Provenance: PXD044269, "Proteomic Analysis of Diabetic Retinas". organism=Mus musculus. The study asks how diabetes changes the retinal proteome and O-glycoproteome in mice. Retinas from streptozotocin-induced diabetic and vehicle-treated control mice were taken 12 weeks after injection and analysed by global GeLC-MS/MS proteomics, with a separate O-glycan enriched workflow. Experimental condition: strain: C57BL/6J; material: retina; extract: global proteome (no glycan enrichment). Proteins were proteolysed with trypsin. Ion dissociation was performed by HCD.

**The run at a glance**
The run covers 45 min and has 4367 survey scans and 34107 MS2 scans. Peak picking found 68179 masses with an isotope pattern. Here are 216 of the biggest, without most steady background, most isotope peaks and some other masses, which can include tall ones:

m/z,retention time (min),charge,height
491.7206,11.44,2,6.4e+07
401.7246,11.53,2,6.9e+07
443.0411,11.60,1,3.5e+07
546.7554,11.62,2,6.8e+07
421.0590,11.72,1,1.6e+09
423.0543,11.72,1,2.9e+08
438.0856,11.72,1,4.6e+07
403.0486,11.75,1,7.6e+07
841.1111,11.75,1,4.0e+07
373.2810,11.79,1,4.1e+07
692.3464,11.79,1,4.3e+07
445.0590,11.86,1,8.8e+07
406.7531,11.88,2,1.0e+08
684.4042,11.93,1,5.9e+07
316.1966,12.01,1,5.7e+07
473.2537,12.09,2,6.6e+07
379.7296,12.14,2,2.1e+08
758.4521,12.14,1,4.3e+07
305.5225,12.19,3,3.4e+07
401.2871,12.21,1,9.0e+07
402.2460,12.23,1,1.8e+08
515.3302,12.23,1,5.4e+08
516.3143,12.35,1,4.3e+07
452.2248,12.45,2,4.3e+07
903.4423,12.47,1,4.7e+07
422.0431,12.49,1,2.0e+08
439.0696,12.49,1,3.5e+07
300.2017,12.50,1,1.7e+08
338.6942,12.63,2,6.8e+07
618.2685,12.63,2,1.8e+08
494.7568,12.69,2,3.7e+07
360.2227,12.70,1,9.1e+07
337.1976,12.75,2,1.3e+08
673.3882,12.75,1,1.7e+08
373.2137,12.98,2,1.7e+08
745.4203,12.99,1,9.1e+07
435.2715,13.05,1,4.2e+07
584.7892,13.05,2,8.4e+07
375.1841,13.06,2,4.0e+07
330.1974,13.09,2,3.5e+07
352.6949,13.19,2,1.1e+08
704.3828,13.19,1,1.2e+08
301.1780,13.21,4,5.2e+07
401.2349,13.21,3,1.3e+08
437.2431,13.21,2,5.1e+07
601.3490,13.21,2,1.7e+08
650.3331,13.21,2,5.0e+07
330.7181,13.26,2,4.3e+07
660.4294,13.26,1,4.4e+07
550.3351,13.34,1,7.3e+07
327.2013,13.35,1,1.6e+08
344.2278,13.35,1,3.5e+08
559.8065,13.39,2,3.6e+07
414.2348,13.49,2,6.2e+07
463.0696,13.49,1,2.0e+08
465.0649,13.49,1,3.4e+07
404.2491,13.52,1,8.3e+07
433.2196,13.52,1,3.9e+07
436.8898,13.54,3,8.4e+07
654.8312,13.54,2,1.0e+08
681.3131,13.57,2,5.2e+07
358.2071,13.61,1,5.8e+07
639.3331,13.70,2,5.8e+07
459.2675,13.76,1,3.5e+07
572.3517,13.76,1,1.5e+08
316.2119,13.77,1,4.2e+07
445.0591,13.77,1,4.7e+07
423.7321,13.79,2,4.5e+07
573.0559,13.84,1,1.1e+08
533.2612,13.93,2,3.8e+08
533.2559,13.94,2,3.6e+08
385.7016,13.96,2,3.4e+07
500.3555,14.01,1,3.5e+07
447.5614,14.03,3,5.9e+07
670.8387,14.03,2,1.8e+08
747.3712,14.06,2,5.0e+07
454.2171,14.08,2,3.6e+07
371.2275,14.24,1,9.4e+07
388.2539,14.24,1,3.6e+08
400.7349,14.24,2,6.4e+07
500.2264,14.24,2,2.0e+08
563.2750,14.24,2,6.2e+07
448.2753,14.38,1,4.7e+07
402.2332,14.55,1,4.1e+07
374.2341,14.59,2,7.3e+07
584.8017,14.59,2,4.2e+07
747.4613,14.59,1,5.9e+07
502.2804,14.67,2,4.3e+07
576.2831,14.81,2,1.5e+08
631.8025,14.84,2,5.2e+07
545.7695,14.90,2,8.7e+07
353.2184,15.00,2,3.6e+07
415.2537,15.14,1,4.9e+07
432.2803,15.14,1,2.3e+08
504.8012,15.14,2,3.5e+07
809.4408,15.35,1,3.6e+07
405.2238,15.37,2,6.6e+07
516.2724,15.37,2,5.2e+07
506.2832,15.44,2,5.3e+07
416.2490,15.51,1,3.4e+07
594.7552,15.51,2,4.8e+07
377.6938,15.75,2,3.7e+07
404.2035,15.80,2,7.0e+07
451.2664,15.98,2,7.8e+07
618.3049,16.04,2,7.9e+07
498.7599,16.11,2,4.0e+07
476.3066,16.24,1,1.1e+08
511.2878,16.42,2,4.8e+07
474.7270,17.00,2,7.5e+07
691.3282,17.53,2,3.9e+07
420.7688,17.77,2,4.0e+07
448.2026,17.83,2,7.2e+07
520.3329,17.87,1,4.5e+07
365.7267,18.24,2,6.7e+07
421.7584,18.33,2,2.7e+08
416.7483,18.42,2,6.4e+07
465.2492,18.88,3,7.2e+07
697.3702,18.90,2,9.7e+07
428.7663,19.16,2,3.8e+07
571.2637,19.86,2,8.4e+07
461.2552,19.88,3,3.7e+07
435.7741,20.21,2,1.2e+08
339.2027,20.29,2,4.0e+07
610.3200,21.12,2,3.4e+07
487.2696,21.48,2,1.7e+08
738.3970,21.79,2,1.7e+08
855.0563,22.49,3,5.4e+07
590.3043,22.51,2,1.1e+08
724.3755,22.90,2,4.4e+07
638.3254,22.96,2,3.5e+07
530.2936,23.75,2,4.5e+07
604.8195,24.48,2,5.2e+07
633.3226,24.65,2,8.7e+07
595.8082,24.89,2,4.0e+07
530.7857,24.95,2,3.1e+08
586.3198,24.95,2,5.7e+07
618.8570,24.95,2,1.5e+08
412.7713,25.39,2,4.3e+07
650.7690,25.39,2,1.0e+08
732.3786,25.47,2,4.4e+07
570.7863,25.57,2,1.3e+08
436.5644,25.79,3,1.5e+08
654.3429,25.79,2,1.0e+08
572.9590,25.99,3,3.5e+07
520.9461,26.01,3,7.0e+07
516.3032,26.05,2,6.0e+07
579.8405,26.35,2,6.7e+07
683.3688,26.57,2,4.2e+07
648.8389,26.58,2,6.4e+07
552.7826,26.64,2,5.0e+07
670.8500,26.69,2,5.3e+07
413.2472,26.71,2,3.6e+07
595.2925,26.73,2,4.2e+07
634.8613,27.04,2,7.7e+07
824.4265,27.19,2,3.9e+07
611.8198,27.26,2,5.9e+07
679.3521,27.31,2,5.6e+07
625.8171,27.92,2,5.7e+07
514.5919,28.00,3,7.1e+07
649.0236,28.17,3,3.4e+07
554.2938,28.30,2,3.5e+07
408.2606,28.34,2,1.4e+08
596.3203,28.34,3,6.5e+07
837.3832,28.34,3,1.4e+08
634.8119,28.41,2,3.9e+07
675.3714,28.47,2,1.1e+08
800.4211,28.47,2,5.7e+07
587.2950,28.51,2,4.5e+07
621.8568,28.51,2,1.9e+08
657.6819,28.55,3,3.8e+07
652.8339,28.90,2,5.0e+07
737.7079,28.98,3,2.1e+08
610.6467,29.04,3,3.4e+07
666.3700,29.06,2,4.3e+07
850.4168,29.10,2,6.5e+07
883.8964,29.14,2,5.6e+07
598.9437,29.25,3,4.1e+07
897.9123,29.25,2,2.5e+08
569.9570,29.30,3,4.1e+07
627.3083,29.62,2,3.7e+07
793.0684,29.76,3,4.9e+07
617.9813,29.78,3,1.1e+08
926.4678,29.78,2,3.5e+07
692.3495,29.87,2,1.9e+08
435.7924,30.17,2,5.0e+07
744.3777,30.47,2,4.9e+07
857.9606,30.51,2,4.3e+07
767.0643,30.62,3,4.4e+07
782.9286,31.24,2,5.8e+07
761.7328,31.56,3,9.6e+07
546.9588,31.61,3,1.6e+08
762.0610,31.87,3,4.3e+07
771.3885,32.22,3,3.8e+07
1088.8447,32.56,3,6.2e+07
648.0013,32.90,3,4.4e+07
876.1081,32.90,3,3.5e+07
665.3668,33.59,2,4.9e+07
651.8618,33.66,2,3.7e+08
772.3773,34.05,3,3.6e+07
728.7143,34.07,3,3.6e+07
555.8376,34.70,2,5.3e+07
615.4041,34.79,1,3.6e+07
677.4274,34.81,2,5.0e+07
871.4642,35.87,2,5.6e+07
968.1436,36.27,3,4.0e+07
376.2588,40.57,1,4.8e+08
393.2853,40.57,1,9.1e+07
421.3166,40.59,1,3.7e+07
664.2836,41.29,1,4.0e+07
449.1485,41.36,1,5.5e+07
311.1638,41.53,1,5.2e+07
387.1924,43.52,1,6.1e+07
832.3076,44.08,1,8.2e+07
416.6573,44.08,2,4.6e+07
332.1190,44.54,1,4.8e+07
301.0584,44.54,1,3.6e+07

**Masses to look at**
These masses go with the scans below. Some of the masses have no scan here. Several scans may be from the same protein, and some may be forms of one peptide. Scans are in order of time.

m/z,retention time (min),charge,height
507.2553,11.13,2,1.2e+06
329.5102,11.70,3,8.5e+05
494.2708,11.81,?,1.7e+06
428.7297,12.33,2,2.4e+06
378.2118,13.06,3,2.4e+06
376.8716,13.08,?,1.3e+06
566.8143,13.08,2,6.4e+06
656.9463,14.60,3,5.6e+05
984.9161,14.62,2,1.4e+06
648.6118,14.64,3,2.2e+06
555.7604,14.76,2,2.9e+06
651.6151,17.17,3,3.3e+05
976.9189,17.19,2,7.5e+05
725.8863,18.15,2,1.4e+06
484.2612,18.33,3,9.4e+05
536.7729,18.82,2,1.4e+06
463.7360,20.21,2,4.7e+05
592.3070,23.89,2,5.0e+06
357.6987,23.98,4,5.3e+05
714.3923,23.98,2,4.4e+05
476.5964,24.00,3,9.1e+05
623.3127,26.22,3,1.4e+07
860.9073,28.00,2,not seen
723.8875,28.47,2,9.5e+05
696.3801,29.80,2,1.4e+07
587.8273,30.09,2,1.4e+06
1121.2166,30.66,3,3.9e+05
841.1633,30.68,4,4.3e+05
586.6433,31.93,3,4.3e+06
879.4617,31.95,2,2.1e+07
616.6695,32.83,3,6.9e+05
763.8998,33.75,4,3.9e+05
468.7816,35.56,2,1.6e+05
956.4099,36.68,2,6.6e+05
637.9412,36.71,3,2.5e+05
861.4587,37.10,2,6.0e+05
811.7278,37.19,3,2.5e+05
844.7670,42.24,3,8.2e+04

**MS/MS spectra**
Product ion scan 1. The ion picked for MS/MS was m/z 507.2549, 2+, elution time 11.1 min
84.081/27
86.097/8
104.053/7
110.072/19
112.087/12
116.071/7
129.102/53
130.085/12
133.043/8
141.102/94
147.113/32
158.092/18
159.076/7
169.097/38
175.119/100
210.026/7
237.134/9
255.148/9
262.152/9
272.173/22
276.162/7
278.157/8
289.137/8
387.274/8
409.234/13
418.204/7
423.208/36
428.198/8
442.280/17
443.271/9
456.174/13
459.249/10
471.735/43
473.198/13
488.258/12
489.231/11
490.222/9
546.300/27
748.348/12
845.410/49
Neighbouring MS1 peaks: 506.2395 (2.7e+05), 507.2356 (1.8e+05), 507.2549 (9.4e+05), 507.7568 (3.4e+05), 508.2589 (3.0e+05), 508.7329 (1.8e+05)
Proposed peptide: APPSDKQDR
Posterior probability: 99%
Fragment ions: imm. K-NH3 (84.081); imm. R-NH3 (112.087); a2 (141.102); y1-NH3 (158.092); b2 (169.097); y1 (175.119); y3 (418.204); y7^2 (423.208); y8^2 (471.735); y4 (546.300); y7 (845.410)

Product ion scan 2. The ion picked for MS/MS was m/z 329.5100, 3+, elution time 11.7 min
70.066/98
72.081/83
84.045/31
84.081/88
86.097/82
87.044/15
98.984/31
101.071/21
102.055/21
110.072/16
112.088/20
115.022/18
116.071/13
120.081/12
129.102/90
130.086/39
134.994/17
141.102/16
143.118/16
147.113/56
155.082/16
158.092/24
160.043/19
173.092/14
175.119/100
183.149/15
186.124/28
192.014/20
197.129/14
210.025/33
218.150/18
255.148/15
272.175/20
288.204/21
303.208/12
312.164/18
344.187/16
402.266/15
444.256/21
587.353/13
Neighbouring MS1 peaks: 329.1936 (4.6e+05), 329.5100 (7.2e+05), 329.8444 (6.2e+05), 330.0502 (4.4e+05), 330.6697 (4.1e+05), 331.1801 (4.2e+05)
Proposed peptide: VEAPEDKAK
Posterior probability: 90%
Fragment ions: imm. P (70.066); imm. V (72.081); imm. E-H2O (84.045); imm. K-NH3 (84.081); imm. E (102.055); y1-H2O (129.102); y1-NH3 (130.086); y1 (147.113); y2 (218.150); y6^2 (344.187)

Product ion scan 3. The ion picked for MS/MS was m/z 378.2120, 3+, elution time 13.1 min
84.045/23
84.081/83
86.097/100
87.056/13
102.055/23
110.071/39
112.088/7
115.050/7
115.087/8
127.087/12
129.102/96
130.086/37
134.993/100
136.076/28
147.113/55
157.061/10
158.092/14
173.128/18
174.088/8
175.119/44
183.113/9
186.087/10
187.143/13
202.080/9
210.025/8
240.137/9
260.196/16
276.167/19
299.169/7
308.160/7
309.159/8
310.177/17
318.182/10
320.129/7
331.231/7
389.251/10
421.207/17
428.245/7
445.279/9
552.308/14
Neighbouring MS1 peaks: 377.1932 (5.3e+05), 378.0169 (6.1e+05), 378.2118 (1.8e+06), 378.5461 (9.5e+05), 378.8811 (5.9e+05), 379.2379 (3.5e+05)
Proposed peptide: LKETSENALK
Posterior probability: 90%
Fragment ions: imm. E-H2O (84.045); imm. K-NH3 (84.081); imm. L/I (86.097); imm. N (87.056); imm. E (102.055); y1-H2O (129.102); y1-NH3 (130.086); y1 (147.113); y2 (260.196); internal-NAL (299.169); y3 (331.231); y4-NH3 (428.245); y4 (445.279)

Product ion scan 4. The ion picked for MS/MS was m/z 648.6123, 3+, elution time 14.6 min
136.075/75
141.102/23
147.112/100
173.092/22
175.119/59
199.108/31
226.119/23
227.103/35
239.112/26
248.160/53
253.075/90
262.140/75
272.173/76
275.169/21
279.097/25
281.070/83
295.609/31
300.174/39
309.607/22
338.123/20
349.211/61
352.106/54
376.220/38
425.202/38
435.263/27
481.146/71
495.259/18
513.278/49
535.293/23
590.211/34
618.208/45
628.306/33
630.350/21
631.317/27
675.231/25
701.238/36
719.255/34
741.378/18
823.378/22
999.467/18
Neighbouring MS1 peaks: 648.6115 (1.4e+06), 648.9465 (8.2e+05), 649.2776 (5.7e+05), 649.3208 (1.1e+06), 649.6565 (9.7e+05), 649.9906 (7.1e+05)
Proposed peptide: C[+39.9949]HAEHTPEEEIDHTGAK
Posterior probability: 75%
Fragment ions: y1 (147.112); internal-TP (199.108); internal-PE (227.103); internal-HT (239.112); a2 (253.075); y3 (275.169); b2 (281.070); b5^2 (309.607); b3 (352.106); y4 (376.220); b4 (481.146); y5-H2O (495.259); y5 (513.278); a5 (590.211); b5 (618.208); y6 (628.306); b6-H2O (701.238); b6 (719.255); y7 (741.378); y15-H2O^2 (823.378); y9 (999.467)

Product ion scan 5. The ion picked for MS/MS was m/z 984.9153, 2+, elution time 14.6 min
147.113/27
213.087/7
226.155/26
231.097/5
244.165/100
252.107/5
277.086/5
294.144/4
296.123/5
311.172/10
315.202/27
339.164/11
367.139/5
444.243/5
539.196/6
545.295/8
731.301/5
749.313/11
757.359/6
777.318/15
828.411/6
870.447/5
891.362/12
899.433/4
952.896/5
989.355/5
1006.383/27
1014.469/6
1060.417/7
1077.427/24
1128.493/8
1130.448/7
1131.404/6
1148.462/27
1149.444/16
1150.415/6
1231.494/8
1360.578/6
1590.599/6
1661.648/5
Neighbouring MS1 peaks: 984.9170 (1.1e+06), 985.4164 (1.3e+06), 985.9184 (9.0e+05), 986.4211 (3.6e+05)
Proposed peptide: [-17.0265]-QNLEGDHNDAAM[+15.9949]ETEAPK
Posterior probability: 99%
Fragment ions: y1 (147.113); internal-ET-H2O (213.087); y2-H2O (226.155); internal-ET (231.097); y2 (244.165); internal-HN (252.107); internal-M[+15.9949]E (277.086); a3 (311.172); y3 (315.202); b3 (339.164); y4 (444.243); y5 (545.295); b7 (777.318); y8-CH4SO (828.411); b8 (891.362); b9-NH3 (989.355); b9 (1006.383); y10-CH4SO (1014.469); b10 (1077.427); b11-H2O (1130.448); b11 (1148.462); b12-CH4SO (1231.494)

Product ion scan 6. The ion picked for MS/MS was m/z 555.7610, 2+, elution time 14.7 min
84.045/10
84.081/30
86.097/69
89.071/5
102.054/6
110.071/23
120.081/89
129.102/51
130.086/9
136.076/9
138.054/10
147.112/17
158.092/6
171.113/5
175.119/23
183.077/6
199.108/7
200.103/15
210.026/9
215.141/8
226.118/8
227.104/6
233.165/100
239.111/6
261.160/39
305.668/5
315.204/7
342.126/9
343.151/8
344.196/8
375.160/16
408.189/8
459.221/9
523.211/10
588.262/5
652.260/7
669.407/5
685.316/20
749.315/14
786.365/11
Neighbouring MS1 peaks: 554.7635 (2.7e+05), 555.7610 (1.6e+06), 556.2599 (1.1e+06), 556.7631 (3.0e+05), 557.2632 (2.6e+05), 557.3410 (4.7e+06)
Proposed peptide: FITPEDM[+15.9949]NK
Posterior probability: 98%
Fragment ions: imm. E-H2O (84.045); imm. K-NH3 (84.081); imm. L/I (86.097); imm. E (102.054); imm. F (120.081); y1-H2O (129.102); y1-NH3 (130.086); y1 (147.112); internal-TP-CO (171.113); internal-TP (199.108); internal-IT (215.141); internal-PE (227.104); a2 (233.165); b2 (261.160); internal-PED (342.126); b3-H2O (344.196); y6^2 (375.160); y3 (408.189); y4-CH4SO (459.221); y4 (523.211); y5-CH4SO (588.262); y5 (652.260); b6-H2O (685.316); y6 (749.315); y7-CH4SO (786.365)

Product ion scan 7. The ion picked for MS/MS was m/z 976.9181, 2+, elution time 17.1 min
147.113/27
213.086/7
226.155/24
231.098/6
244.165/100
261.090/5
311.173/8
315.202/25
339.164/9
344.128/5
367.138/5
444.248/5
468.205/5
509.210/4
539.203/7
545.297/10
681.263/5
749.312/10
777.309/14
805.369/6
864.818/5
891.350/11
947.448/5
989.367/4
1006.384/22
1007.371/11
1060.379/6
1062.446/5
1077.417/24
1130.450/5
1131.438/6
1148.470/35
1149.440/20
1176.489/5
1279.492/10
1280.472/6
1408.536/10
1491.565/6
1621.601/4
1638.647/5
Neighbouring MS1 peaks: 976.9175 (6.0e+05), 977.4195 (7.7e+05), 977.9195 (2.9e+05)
Against scan 5, the neutral mass is about 15.99 Da lighter. Recurring here: that scan's b9, b10, b11, y1, y2, y3, y4 and y5.
Proposed peptide: [-17.0265]-QNLEGDHNDAAMETEAPK
Posterior probability: 99%
Fragment ions: y1 (147.113); internal-ET-H2O (213.086); y2-H2O (226.155); internal-ET (231.098); y2 (244.165); internal-ME (261.090); a3 (311.173); y3 (315.202); b3 (339.164); internal-DHN (367.138); y4 (444.248); b4 (468.205); y5 (545.297); b7 (777.309); y7 (805.369); b8 (891.350); y9 (947.448); b9-NH3 (989.367); b9 (1006.384); b10-NH3 (1060.379); b10 (1077.417); b11-H2O (1130.450); b11-NH3 (1131.438); b11 (1148.470); b12 (1279.492); b13 (1408.536); b14-H2O (1491.565); b15-NH3 (1621.601); b15 (1638.647)

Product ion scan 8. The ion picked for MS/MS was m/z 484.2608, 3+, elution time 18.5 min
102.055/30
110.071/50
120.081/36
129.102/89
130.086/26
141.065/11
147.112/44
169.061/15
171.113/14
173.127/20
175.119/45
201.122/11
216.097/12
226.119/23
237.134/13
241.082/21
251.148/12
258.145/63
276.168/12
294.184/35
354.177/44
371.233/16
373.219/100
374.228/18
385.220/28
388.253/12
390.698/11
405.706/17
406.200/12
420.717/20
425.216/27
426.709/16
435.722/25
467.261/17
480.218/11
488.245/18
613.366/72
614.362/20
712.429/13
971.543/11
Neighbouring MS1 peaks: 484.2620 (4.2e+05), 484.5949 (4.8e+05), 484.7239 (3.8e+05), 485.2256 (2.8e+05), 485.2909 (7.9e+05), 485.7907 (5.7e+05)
Proposed peptide: NEVHLEIKDPTR
Posterior probability: 90%
Fragment ions: imm. E (102.055); imm. H (110.071); y1 (175.119); a2 (216.097); y2 (276.168); y3 (373.219); b4 (480.218); y4 (488.245); y8 (971.543)

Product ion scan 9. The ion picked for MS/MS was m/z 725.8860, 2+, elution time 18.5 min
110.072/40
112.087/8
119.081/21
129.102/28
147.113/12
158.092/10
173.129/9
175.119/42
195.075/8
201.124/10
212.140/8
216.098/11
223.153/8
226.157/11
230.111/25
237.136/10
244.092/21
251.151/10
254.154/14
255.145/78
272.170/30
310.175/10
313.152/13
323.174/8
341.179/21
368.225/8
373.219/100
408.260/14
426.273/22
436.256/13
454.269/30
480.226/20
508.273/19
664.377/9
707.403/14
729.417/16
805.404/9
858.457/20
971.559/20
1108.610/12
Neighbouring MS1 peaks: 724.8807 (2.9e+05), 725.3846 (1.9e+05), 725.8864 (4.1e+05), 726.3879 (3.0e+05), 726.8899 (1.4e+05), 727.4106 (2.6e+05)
Same neutral mass as scan 8, in a different charge state and at about the same time. Shared peaks include scan 8's b4, y1, y3 and y8.
Proposed peptide: NEVHLEIKDPTR
Posterior probability: 99%
Fragment ions: imm. H (110.072); imm. R-NH3 (112.087); y1-NH3 (158.092); y1 (175.119); a2 (216.098); b2 (244.092); internal-KDP (341.179); y3 (373.219); internal-IKDP (454.269); b4 (480.226); y6 (729.417); y7 (858.457); y8 (971.559); y9 (1108.610)

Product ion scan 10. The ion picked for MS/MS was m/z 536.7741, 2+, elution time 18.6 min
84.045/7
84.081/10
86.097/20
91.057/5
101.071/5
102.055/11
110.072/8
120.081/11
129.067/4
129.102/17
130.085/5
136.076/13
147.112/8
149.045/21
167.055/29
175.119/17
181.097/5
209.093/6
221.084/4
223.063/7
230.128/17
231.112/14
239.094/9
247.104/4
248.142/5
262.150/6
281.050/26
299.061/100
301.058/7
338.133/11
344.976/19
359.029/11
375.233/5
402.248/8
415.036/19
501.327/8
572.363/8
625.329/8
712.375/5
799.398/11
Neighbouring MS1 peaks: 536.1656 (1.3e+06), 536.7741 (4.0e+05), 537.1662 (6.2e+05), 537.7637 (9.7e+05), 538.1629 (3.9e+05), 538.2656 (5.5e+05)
Proposed peptide: [-17.0265]-QPEYAVVQR
Posterior probability: 90%
Fragment ions: a1 (84.045); imm. Q (101.071); imm. E (102.055); imm. Y (136.076); y1 (175.119); a2 (181.097); b2 (209.093); b3 (338.133); y3 (402.248)

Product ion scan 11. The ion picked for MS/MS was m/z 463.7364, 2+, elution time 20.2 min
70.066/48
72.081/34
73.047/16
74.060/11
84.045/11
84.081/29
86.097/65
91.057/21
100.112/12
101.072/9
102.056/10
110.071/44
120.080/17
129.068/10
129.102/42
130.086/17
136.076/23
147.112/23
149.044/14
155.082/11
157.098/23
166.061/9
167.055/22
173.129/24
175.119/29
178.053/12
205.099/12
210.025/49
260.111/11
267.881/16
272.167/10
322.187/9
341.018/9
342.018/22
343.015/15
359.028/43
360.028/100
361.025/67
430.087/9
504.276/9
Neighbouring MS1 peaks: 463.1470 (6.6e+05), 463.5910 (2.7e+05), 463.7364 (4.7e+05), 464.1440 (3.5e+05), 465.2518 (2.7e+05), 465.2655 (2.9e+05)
Proposed peptide: KYMEDLK
Posterior probability: 85%
Fragment ions: imm. E-H2O (84.045); imm. K-NH3 (84.081); imm. L/I (86.097); imm. E (102.056); y1-H2O (129.102); y1-NH3 (130.086); imm. Y (136.076); y1 (147.112); y4 (504.276)

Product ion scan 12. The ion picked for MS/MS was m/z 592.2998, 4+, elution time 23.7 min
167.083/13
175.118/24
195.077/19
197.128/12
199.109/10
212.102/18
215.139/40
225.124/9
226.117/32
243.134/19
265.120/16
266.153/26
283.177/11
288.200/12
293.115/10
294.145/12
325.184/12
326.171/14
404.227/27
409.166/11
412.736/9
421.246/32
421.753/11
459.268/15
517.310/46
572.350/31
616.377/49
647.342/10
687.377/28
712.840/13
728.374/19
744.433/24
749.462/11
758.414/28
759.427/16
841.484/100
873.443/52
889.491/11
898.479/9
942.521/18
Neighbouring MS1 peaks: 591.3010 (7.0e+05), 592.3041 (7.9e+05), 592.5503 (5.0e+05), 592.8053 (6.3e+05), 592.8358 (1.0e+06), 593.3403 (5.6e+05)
Proposed peptide: ERPPTFLTPEGNESHKEELR
Posterior probability: 90%
Fragment ions: y1 (175.118); y2 (288.200); y12^2 (712.840); b6 (728.374); y7 (898.479); b8 (942.521)
Likely co-fragmented peptide: ELTPQVISAAR, charge 2, m/z 592.84; its peaks: b2 (243.134); y4 (404.227); y5 (517.310); y6 (616.377); y7 (744.433); y8 (841.484)

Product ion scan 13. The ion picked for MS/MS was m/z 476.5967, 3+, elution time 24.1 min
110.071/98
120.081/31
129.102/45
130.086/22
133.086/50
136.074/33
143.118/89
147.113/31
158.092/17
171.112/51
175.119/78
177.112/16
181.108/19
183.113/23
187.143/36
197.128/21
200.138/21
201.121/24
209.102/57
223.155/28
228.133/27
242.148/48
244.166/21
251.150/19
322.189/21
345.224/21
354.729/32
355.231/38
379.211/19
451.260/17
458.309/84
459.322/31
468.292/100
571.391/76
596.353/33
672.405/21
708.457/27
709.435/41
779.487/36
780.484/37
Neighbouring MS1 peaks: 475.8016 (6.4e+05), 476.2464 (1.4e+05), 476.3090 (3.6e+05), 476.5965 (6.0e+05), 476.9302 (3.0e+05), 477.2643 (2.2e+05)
Proposed peptide: INLNLIHDHNPK
Posterior probability: 90%
Fragment ions: imm. H (110.071); y1-H2O (129.102); y1-NH3 (130.086); y1 (147.113); a2 (200.138); b2 (228.133); y2 (244.166)
Likely co-fragmented peptide: AGLLQPPVR, charge 2, m/z 475.79; its peaks: y1 (175.119); b3 (242.148); b4 (355.231); y4 (468.292); y5 (596.353); y6 (709.435)

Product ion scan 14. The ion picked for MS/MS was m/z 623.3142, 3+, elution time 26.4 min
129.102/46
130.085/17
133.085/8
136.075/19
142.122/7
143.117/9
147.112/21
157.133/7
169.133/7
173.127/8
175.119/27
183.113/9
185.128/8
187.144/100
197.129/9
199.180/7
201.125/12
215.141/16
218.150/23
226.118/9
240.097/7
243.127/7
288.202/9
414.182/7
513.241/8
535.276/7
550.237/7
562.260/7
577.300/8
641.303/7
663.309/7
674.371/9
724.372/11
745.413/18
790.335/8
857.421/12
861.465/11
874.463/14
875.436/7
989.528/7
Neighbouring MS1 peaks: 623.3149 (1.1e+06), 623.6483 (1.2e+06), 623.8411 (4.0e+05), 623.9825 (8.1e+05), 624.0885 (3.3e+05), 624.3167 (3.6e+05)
Proposed peptide: M[+15.9949]LQAALS[-18.0106]GSHEASGEILR
Posterior probability: 15%
Not ruled out: M[+15.9949]LQAALSGS[-18.0106]HEASGEILR - 15%
These differ only in where the modification sits.
Fragment ions (best match): y1 (175.119); b2-CH4SO (197.129); y2 (288.202); b5-H2O (513.241); b11^2 (562.260); b13^2 (641.303); y6 (674.371); y7 (745.413); b9 (857.421); y8 (874.463)

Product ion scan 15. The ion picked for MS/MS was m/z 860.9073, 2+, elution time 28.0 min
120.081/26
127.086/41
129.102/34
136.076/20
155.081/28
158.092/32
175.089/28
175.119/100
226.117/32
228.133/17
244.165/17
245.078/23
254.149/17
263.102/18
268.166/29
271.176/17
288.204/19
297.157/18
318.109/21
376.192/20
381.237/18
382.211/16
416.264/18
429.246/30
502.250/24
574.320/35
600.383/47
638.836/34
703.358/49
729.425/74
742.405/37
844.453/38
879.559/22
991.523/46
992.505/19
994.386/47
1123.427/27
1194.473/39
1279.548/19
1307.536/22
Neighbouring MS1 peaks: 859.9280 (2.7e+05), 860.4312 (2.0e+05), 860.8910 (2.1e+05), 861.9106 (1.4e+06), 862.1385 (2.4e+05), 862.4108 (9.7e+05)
Proposed peptide: no reliable match

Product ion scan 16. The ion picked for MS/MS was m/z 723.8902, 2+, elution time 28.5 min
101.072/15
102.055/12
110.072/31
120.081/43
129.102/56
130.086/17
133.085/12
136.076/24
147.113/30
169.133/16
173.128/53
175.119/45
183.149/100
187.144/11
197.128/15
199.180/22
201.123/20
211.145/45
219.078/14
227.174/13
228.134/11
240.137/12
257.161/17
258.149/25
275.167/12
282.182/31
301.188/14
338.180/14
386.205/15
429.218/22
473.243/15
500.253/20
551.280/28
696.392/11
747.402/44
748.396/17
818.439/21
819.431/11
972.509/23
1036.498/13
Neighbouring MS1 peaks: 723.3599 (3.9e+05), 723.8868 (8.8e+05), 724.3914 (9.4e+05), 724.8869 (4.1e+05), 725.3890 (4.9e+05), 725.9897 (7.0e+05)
Proposed peptide: SIPLAM[+15.9949]APVFEQK
Posterior probability: 99%
Fragment ions: imm. Q (101.072); imm. E (102.055); imm. F (120.081); y1-H2O (129.102); y1-NH3 (130.086); y1 (147.113); a2 (173.128); b2 (201.123); y2-H2O (257.161); y2-NH3 (258.149); y2 (275.167); internal-PLA (282.182); y3-H2O (386.205); internal-PLAM[+15.9949] (429.218); internal-PLAM[+15.9949]A (500.253); y4 (551.280); y6 (747.402); y7 (818.439); y9-CH4SO (972.509); y9 (1036.498)

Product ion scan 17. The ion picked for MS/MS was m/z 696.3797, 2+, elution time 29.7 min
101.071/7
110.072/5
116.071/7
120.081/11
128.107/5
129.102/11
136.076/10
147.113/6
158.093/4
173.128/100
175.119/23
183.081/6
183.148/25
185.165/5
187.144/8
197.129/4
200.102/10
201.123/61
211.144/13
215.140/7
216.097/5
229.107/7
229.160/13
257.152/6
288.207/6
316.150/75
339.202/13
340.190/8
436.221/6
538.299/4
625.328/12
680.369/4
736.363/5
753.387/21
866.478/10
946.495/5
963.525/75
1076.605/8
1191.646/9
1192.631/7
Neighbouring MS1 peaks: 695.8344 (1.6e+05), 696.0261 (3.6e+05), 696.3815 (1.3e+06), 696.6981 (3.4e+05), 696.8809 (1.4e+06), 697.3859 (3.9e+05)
Proposed peptide: SIDLPIQSSLYR
Posterior probability: 99%
Fragment ions: imm. Q (101.071); imm. Y (136.076); y1-NH3 (158.093); a2 (173.128); y1 (175.119); internal-LP-CO (183.148); b2 (201.123); internal-LP (211.144); internal-QS (216.097); b3 (316.150); internal-PIQ (339.202); y4 (538.299); y5 (625.328); y6-NH3 (736.363); y6 (753.387); y7 (866.478); y8-NH3 (946.495); y8 (963.525); y9 (1076.605); y10 (1191.646)

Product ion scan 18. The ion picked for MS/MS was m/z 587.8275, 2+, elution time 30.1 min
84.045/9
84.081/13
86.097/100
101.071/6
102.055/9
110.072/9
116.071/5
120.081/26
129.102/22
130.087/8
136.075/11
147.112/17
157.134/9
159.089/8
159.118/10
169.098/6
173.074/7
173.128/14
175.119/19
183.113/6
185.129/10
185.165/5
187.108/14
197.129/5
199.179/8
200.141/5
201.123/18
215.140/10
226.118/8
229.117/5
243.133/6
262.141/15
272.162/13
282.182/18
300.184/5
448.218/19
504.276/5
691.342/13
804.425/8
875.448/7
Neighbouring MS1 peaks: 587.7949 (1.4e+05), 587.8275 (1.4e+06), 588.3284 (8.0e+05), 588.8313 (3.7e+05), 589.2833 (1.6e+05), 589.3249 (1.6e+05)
Proposed peptide: VSLALGSVWDK
Posterior probability: 99%
Fragment ions: imm. K-NH3 (84.081); imm. L/I (86.097); y1-H2O (129.102); y1-NH3 (130.087); y1 (147.112); internal-LA-CO (157.134); imm. W (159.089); b2-H2O (169.098); internal-SL-CO (173.128); internal-SL-H2O (183.113); internal-LA (185.129); b2 (187.108); internal-SL (201.123); y2 (262.141); internal-SLA (272.162); b3-H2O (282.182); y3 (448.218); y6 (691.342); y7 (804.425)

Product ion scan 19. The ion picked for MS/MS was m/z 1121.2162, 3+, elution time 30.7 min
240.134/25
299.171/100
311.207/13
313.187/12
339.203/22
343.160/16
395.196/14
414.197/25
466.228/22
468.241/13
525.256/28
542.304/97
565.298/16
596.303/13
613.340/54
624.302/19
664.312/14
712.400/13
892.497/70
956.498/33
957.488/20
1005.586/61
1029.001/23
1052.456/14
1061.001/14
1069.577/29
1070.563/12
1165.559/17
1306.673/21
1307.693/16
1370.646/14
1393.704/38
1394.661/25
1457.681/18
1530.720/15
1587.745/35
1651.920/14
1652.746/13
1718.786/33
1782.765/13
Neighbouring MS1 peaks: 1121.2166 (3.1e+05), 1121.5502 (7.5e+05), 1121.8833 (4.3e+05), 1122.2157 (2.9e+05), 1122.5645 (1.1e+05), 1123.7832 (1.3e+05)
Proposed peptide: VQALNDVGFAPEPAAVMGHSGEDLPM[+15.9949]VAPGNVR
Posterior probability: 90%
Fragment ions: internal-PAA (240.134); b3 (299.171); internal-QAL (313.187); internal-PAAV (339.203); internal-LND (343.160); internal-ALND (414.197); internal-PEPAA (466.228); y5 (542.304); internal-PEPAAV (565.298); y6-NH3 (596.303); y6 (613.340); b6-NH3 (624.302); y7 (712.400); y9-CH4SO (892.497); y9 (956.498); y21^2 (1061.001); y10 (1069.577); y23-NH3^2 (1165.559); y13-CH4SO (1306.673); y13 (1370.646); y14-CH4SO (1393.704); y14 (1457.681)

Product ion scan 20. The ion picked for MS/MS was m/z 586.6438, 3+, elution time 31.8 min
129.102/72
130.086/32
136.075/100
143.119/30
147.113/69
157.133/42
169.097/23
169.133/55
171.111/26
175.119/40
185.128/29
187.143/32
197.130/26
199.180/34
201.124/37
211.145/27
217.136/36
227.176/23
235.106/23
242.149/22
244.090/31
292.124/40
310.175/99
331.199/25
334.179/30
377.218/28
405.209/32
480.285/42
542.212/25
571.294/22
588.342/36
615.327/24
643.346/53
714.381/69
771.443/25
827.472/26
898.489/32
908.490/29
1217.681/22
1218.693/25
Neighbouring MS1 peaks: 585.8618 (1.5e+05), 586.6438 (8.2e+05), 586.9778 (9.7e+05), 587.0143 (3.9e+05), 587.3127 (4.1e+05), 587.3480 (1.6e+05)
Proposed peptide: LMNETTAVALAYGIYK
Posterior probability: 90%
Fragment ions: y1-H2O (129.102); y1-NH3 (130.086); imm. Y (136.075); y1 (147.113); a2 (217.136); internal-AVA (242.149); y2 (310.175); y4 (480.285); y5 (643.346); y6 (714.381); y7 (827.472); y8 (898.489)

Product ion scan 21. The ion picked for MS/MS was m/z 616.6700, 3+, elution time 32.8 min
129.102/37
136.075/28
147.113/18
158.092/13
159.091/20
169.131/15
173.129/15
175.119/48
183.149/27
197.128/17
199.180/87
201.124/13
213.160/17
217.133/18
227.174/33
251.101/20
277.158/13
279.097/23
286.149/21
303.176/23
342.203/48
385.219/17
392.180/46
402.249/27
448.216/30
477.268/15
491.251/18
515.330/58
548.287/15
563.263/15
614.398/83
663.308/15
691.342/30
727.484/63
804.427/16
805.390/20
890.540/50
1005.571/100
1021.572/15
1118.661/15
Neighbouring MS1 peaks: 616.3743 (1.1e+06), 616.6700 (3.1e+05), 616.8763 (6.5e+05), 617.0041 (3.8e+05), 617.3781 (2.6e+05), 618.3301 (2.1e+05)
Relative to scan 18, this peptide measures about 673.35 Da heavier. Recurring here: scan 18's y1, y3, y6 and y7.
Proposed peptide: VPFSDKVSLALGSVWDK
Posterior probability: 90%
Fragment ions: y1-H2O (129.102); y1 (147.113); imm. W (159.091); a2 (169.131); b2 (197.128); y3 (448.216); y6 (691.342); y7 (804.427)
Likely co-fragmented peptide: LLDYLVIVGAR, charge 2, m/z 616.38; its peaks: y1 (175.119); b2 (227.174); y3 (303.176); b3 (342.203); y5 (515.330); y6 (614.398); y7 (727.484); y8 (890.540); y9 (1005.571); y10 (1118.661)

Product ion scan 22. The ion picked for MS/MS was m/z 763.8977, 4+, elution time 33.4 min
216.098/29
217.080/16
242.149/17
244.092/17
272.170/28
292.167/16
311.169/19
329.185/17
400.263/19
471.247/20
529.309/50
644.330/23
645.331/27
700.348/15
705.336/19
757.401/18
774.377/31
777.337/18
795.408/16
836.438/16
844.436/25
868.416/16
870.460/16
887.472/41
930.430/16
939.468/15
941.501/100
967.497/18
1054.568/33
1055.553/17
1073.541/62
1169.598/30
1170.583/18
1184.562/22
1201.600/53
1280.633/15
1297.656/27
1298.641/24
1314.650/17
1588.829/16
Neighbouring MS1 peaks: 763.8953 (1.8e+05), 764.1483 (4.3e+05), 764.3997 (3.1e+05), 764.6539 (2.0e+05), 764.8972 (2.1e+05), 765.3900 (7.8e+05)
Proposed peptide: LM[+15.9949]NETTAVALAYGIYKQDLPSLDEKPR
Posterior probability: 90%
Fragment ions: internal-AVA (242.149); y2 (272.170); b3-CH4SO (311.169); y3 (400.263); y8^2 (471.247); y4 (529.309); y5 (644.330); y6 (757.401); b7 (777.337); y7 (844.436); b9-NH3 (930.430); y8 (941.501); y9 (1054.568); y10 (1169.598); y11-NH3 (1280.633); y11 (1297.656); y13 (1588.829)

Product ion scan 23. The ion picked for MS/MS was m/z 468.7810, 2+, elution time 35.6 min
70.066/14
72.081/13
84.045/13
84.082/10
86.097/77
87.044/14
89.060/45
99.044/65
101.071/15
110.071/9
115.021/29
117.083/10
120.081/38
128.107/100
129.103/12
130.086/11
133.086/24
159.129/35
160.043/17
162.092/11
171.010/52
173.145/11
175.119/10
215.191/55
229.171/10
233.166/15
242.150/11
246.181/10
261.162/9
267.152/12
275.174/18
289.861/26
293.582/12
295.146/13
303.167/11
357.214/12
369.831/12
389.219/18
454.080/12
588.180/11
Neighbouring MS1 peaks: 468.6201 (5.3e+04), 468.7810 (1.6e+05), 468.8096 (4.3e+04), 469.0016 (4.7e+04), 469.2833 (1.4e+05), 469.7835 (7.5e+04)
Proposed peptide: unassigned

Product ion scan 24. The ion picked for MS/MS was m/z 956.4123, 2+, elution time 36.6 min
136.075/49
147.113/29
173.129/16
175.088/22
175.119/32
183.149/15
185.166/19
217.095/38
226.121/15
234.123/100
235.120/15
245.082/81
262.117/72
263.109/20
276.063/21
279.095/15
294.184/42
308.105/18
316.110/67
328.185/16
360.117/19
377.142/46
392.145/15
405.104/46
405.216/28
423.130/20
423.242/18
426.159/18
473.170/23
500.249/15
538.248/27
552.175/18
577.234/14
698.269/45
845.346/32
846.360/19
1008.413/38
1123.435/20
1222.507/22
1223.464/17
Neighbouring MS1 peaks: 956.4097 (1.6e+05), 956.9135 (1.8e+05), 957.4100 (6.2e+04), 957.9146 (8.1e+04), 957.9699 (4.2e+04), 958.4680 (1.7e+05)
Proposed peptide: NFDEALVDYFC[+57.0215]DEFK
Posterior probability: 99%
Fragment ions: imm. Y (136.075); y1 (147.113); a2 (234.123); b2 (262.117); internal-C[+57.0215]D (276.063); internal-DY (279.095); y2 (294.184); internal-FC[+57.0215] (308.105); internal-DEA (316.110); internal-LVD (328.185); b3-NH3 (360.117); b3 (377.142); internal-FDE (392.145); internal-C[+57.0215]DE (405.104); y3-H2O (405.216); internal-FC[+57.0215]D (423.130); y4 (538.248); internal-FC[+57.0215]DE (552.175); b5 (577.234); y5 (698.269); y6 (845.346); y7 (1008.413); y8 (1123.435); y9 (1222.507)

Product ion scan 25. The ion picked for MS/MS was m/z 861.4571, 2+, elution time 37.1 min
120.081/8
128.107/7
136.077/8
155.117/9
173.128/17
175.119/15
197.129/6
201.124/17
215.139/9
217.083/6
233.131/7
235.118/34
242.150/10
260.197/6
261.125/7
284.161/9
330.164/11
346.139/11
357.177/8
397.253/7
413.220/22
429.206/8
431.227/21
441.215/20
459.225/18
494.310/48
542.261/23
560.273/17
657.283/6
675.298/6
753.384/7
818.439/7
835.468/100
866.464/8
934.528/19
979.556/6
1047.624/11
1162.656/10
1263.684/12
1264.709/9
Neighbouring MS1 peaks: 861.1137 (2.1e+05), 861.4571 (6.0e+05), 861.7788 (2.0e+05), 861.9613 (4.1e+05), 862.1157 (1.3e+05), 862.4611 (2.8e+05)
Proposed peptide: [-18.0106]-EFSITDLVPYSVTLR
Posterior probability: 70%
Fragment ions: imm. F (120.081); imm. Y (136.077); internal-SI-CO (173.128); y1 (175.119); internal-VP (197.129); internal-SI (201.124); internal-IT (215.139); internal-TD (217.083); internal-PY (261.125); internal-ITD (330.164); b3 (346.139); a4 (431.227); b4-H2O (441.215); b4 (459.225); b5-H2O (542.261); b5 (560.273); b6-H2O (657.283); b6 (675.298); y7-NH3 (818.439); y7 (835.468); y8 (934.528); y9 (1047.624); y10 (1162.656); y11 (1263.684)

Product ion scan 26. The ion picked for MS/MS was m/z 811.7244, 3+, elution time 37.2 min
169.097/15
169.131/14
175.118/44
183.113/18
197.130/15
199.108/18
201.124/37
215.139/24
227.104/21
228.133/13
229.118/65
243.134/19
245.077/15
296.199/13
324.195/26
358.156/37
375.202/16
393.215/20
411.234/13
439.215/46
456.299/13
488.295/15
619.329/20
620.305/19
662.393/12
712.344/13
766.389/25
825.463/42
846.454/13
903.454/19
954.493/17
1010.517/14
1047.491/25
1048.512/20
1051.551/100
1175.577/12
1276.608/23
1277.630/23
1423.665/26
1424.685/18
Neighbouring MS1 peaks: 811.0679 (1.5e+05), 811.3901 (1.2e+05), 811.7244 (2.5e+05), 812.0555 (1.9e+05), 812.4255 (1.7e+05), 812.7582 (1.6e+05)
Proposed peptide: unassigned

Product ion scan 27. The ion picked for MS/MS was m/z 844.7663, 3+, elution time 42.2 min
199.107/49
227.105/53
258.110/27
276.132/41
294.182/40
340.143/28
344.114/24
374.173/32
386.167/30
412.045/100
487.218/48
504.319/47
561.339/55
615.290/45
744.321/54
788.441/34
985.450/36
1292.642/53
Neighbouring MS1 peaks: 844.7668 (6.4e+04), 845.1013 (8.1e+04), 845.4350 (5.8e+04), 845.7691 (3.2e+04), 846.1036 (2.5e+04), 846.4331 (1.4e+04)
Proposed peptide: QDIFQEQLAAIPEFMN[-17.0265]LGPLFK
Posterior probability: 15%
Not ruled out: QDIFQEQ[-17.0265]LAAIPEFMNLGPLFK - 10%; QDIFQ[-17.0265]EQLAAIPEFMNLGPLFK - 10%; Q[-17.0265]DIFQEQLAAIPEFMNLGPLFK - 5%
These differ only in where the modification sits.
Fragment ions (best match): y2 (294.182); internal-PEF (374.173); internal-QEQ (386.167); b4-NH3 (487.218); y4 (504.319); y5 (561.339); b6-NH3 (744.321); b8-NH3 (985.450)

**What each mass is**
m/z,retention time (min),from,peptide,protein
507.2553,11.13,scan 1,APPSDKQDR,Hspa4l
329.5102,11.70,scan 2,VEAPEDKAK,Hspa4l
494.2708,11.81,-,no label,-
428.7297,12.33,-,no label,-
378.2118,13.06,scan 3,LKETSENALK,Hspa4l
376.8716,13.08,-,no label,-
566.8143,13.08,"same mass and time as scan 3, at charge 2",LKETSENALK,Hspa4l
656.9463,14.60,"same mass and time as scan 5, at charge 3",[-17.0265]-QNLEGDHNDAAM[+15.9949]ETEAPK,Hspa4l
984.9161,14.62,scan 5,[-17.0265]-QNLEGDHNDAAM[+15.9949]ETEAPK,Hspa4l
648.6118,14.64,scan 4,C[+39.9949]HAEHTPEEEIDHTGAK (uncertain),"Hspa4l, if the peptide is right"
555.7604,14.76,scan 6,FITPEDM[+15.9949]NK,Hspa4l
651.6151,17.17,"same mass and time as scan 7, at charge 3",[-17.0265]-QNLEGDHNDAAMETEAPK,Hspa4l
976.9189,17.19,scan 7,[-17.0265]-QNLEGDHNDAAMETEAPK,Hspa4l
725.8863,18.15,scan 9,NEVHLEIKDPTR,Nrcam
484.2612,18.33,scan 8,NEVHLEIKDPTR,Nrcam
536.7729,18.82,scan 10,[-17.0265]-QPEYAVVQR,Nrcam
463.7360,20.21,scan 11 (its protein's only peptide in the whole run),KYMEDLK,Pgm2l1 (rests on one peptide)
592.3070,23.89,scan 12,ERPPTFLTPEGNESHKEELR,Nrcam
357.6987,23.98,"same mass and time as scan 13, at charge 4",INLNLIHDHNPK,Elp1
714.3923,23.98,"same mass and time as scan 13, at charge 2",INLNLIHDHNPK,Elp1
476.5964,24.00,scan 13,INLNLIHDHNPK,Elp1
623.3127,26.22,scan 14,M[+15.9949]LQAALS[-18.0106]GSHEASGEILR (only a guess),"Elp1, if the peptide is right"
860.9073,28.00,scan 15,no label,-
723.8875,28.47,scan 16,SIPLAM[+15.9949]APVFEQK,Copg2
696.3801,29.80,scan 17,SIDLPIQSSLYR,Hspa4l
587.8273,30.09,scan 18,VSLALGSVWDK,Glucosidase II alpha-subunit (Q9R1N7)
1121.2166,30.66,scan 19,VQALNDVGFAPEPAAVMGHSGEDLPM[+15.9949]VAPGNVR,Nrcam
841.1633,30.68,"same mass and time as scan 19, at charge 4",VQALNDVGFAPEPAAVMGHSGEDLPM[+15.9949]VAPGNVR,Nrcam
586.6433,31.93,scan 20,LMNETTAVALAYGIYK,Hspa4l (or a close relative)
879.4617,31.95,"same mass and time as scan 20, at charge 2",LMNETTAVALAYGIYK,Hspa4l (or a close relative)
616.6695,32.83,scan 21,VPFSDKVSLALGSVWDK,Glucosidase II alpha-subunit (Q9R1N7)
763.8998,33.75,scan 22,LM[+15.9949]NETTAVALAYGIYKQDLPSLDEKPR,Hspa4l
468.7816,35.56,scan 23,no label,-
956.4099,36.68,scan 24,NFDEALVDYFC[+57.0215]DEFK,Hspa4l
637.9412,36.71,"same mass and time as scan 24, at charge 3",NFDEALVDYFC[+57.0215]DEFK,Hspa4l
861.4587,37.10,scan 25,[-18.0106]-EFSITDLVPYSVTLR (uncertain),"Hspa4l, if the peptide is right"
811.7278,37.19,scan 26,no label,-
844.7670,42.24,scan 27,QDIFQEQLAAIPEFMN[-17.0265]LGPLFK (only a guess),"Copg2, if the peptide is right"

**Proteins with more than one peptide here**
- Scans 1, 2, 3, 5, 6, 7, 17, 20, 22 and 24: 9 peptides of Heat shock 70 kDa protein 4L (Hspa4l, P48722). These scans cover residues 125-134, 170-196, 235-249, 501-518, 559-567, 579-590, 642-650 and 793-801 of its 838 residues. 1 of the peptides could also come from a close relative. Scans 4 and 25 may belong here too.
- Scans 8, 9, 10, 12 and 19: 4 peptides of Neuronal cell adhesion molecule (Nrcam, Q810U4). These scans cover residues 259-278, 530-541, 545-553 and 815-847 of its 1256 residues.
- Scans 18 and 21: 2 peptides of Glucosidase II alpha-subunit (Q9R1N7). These scans cover residues 3-19 of its 29 residues.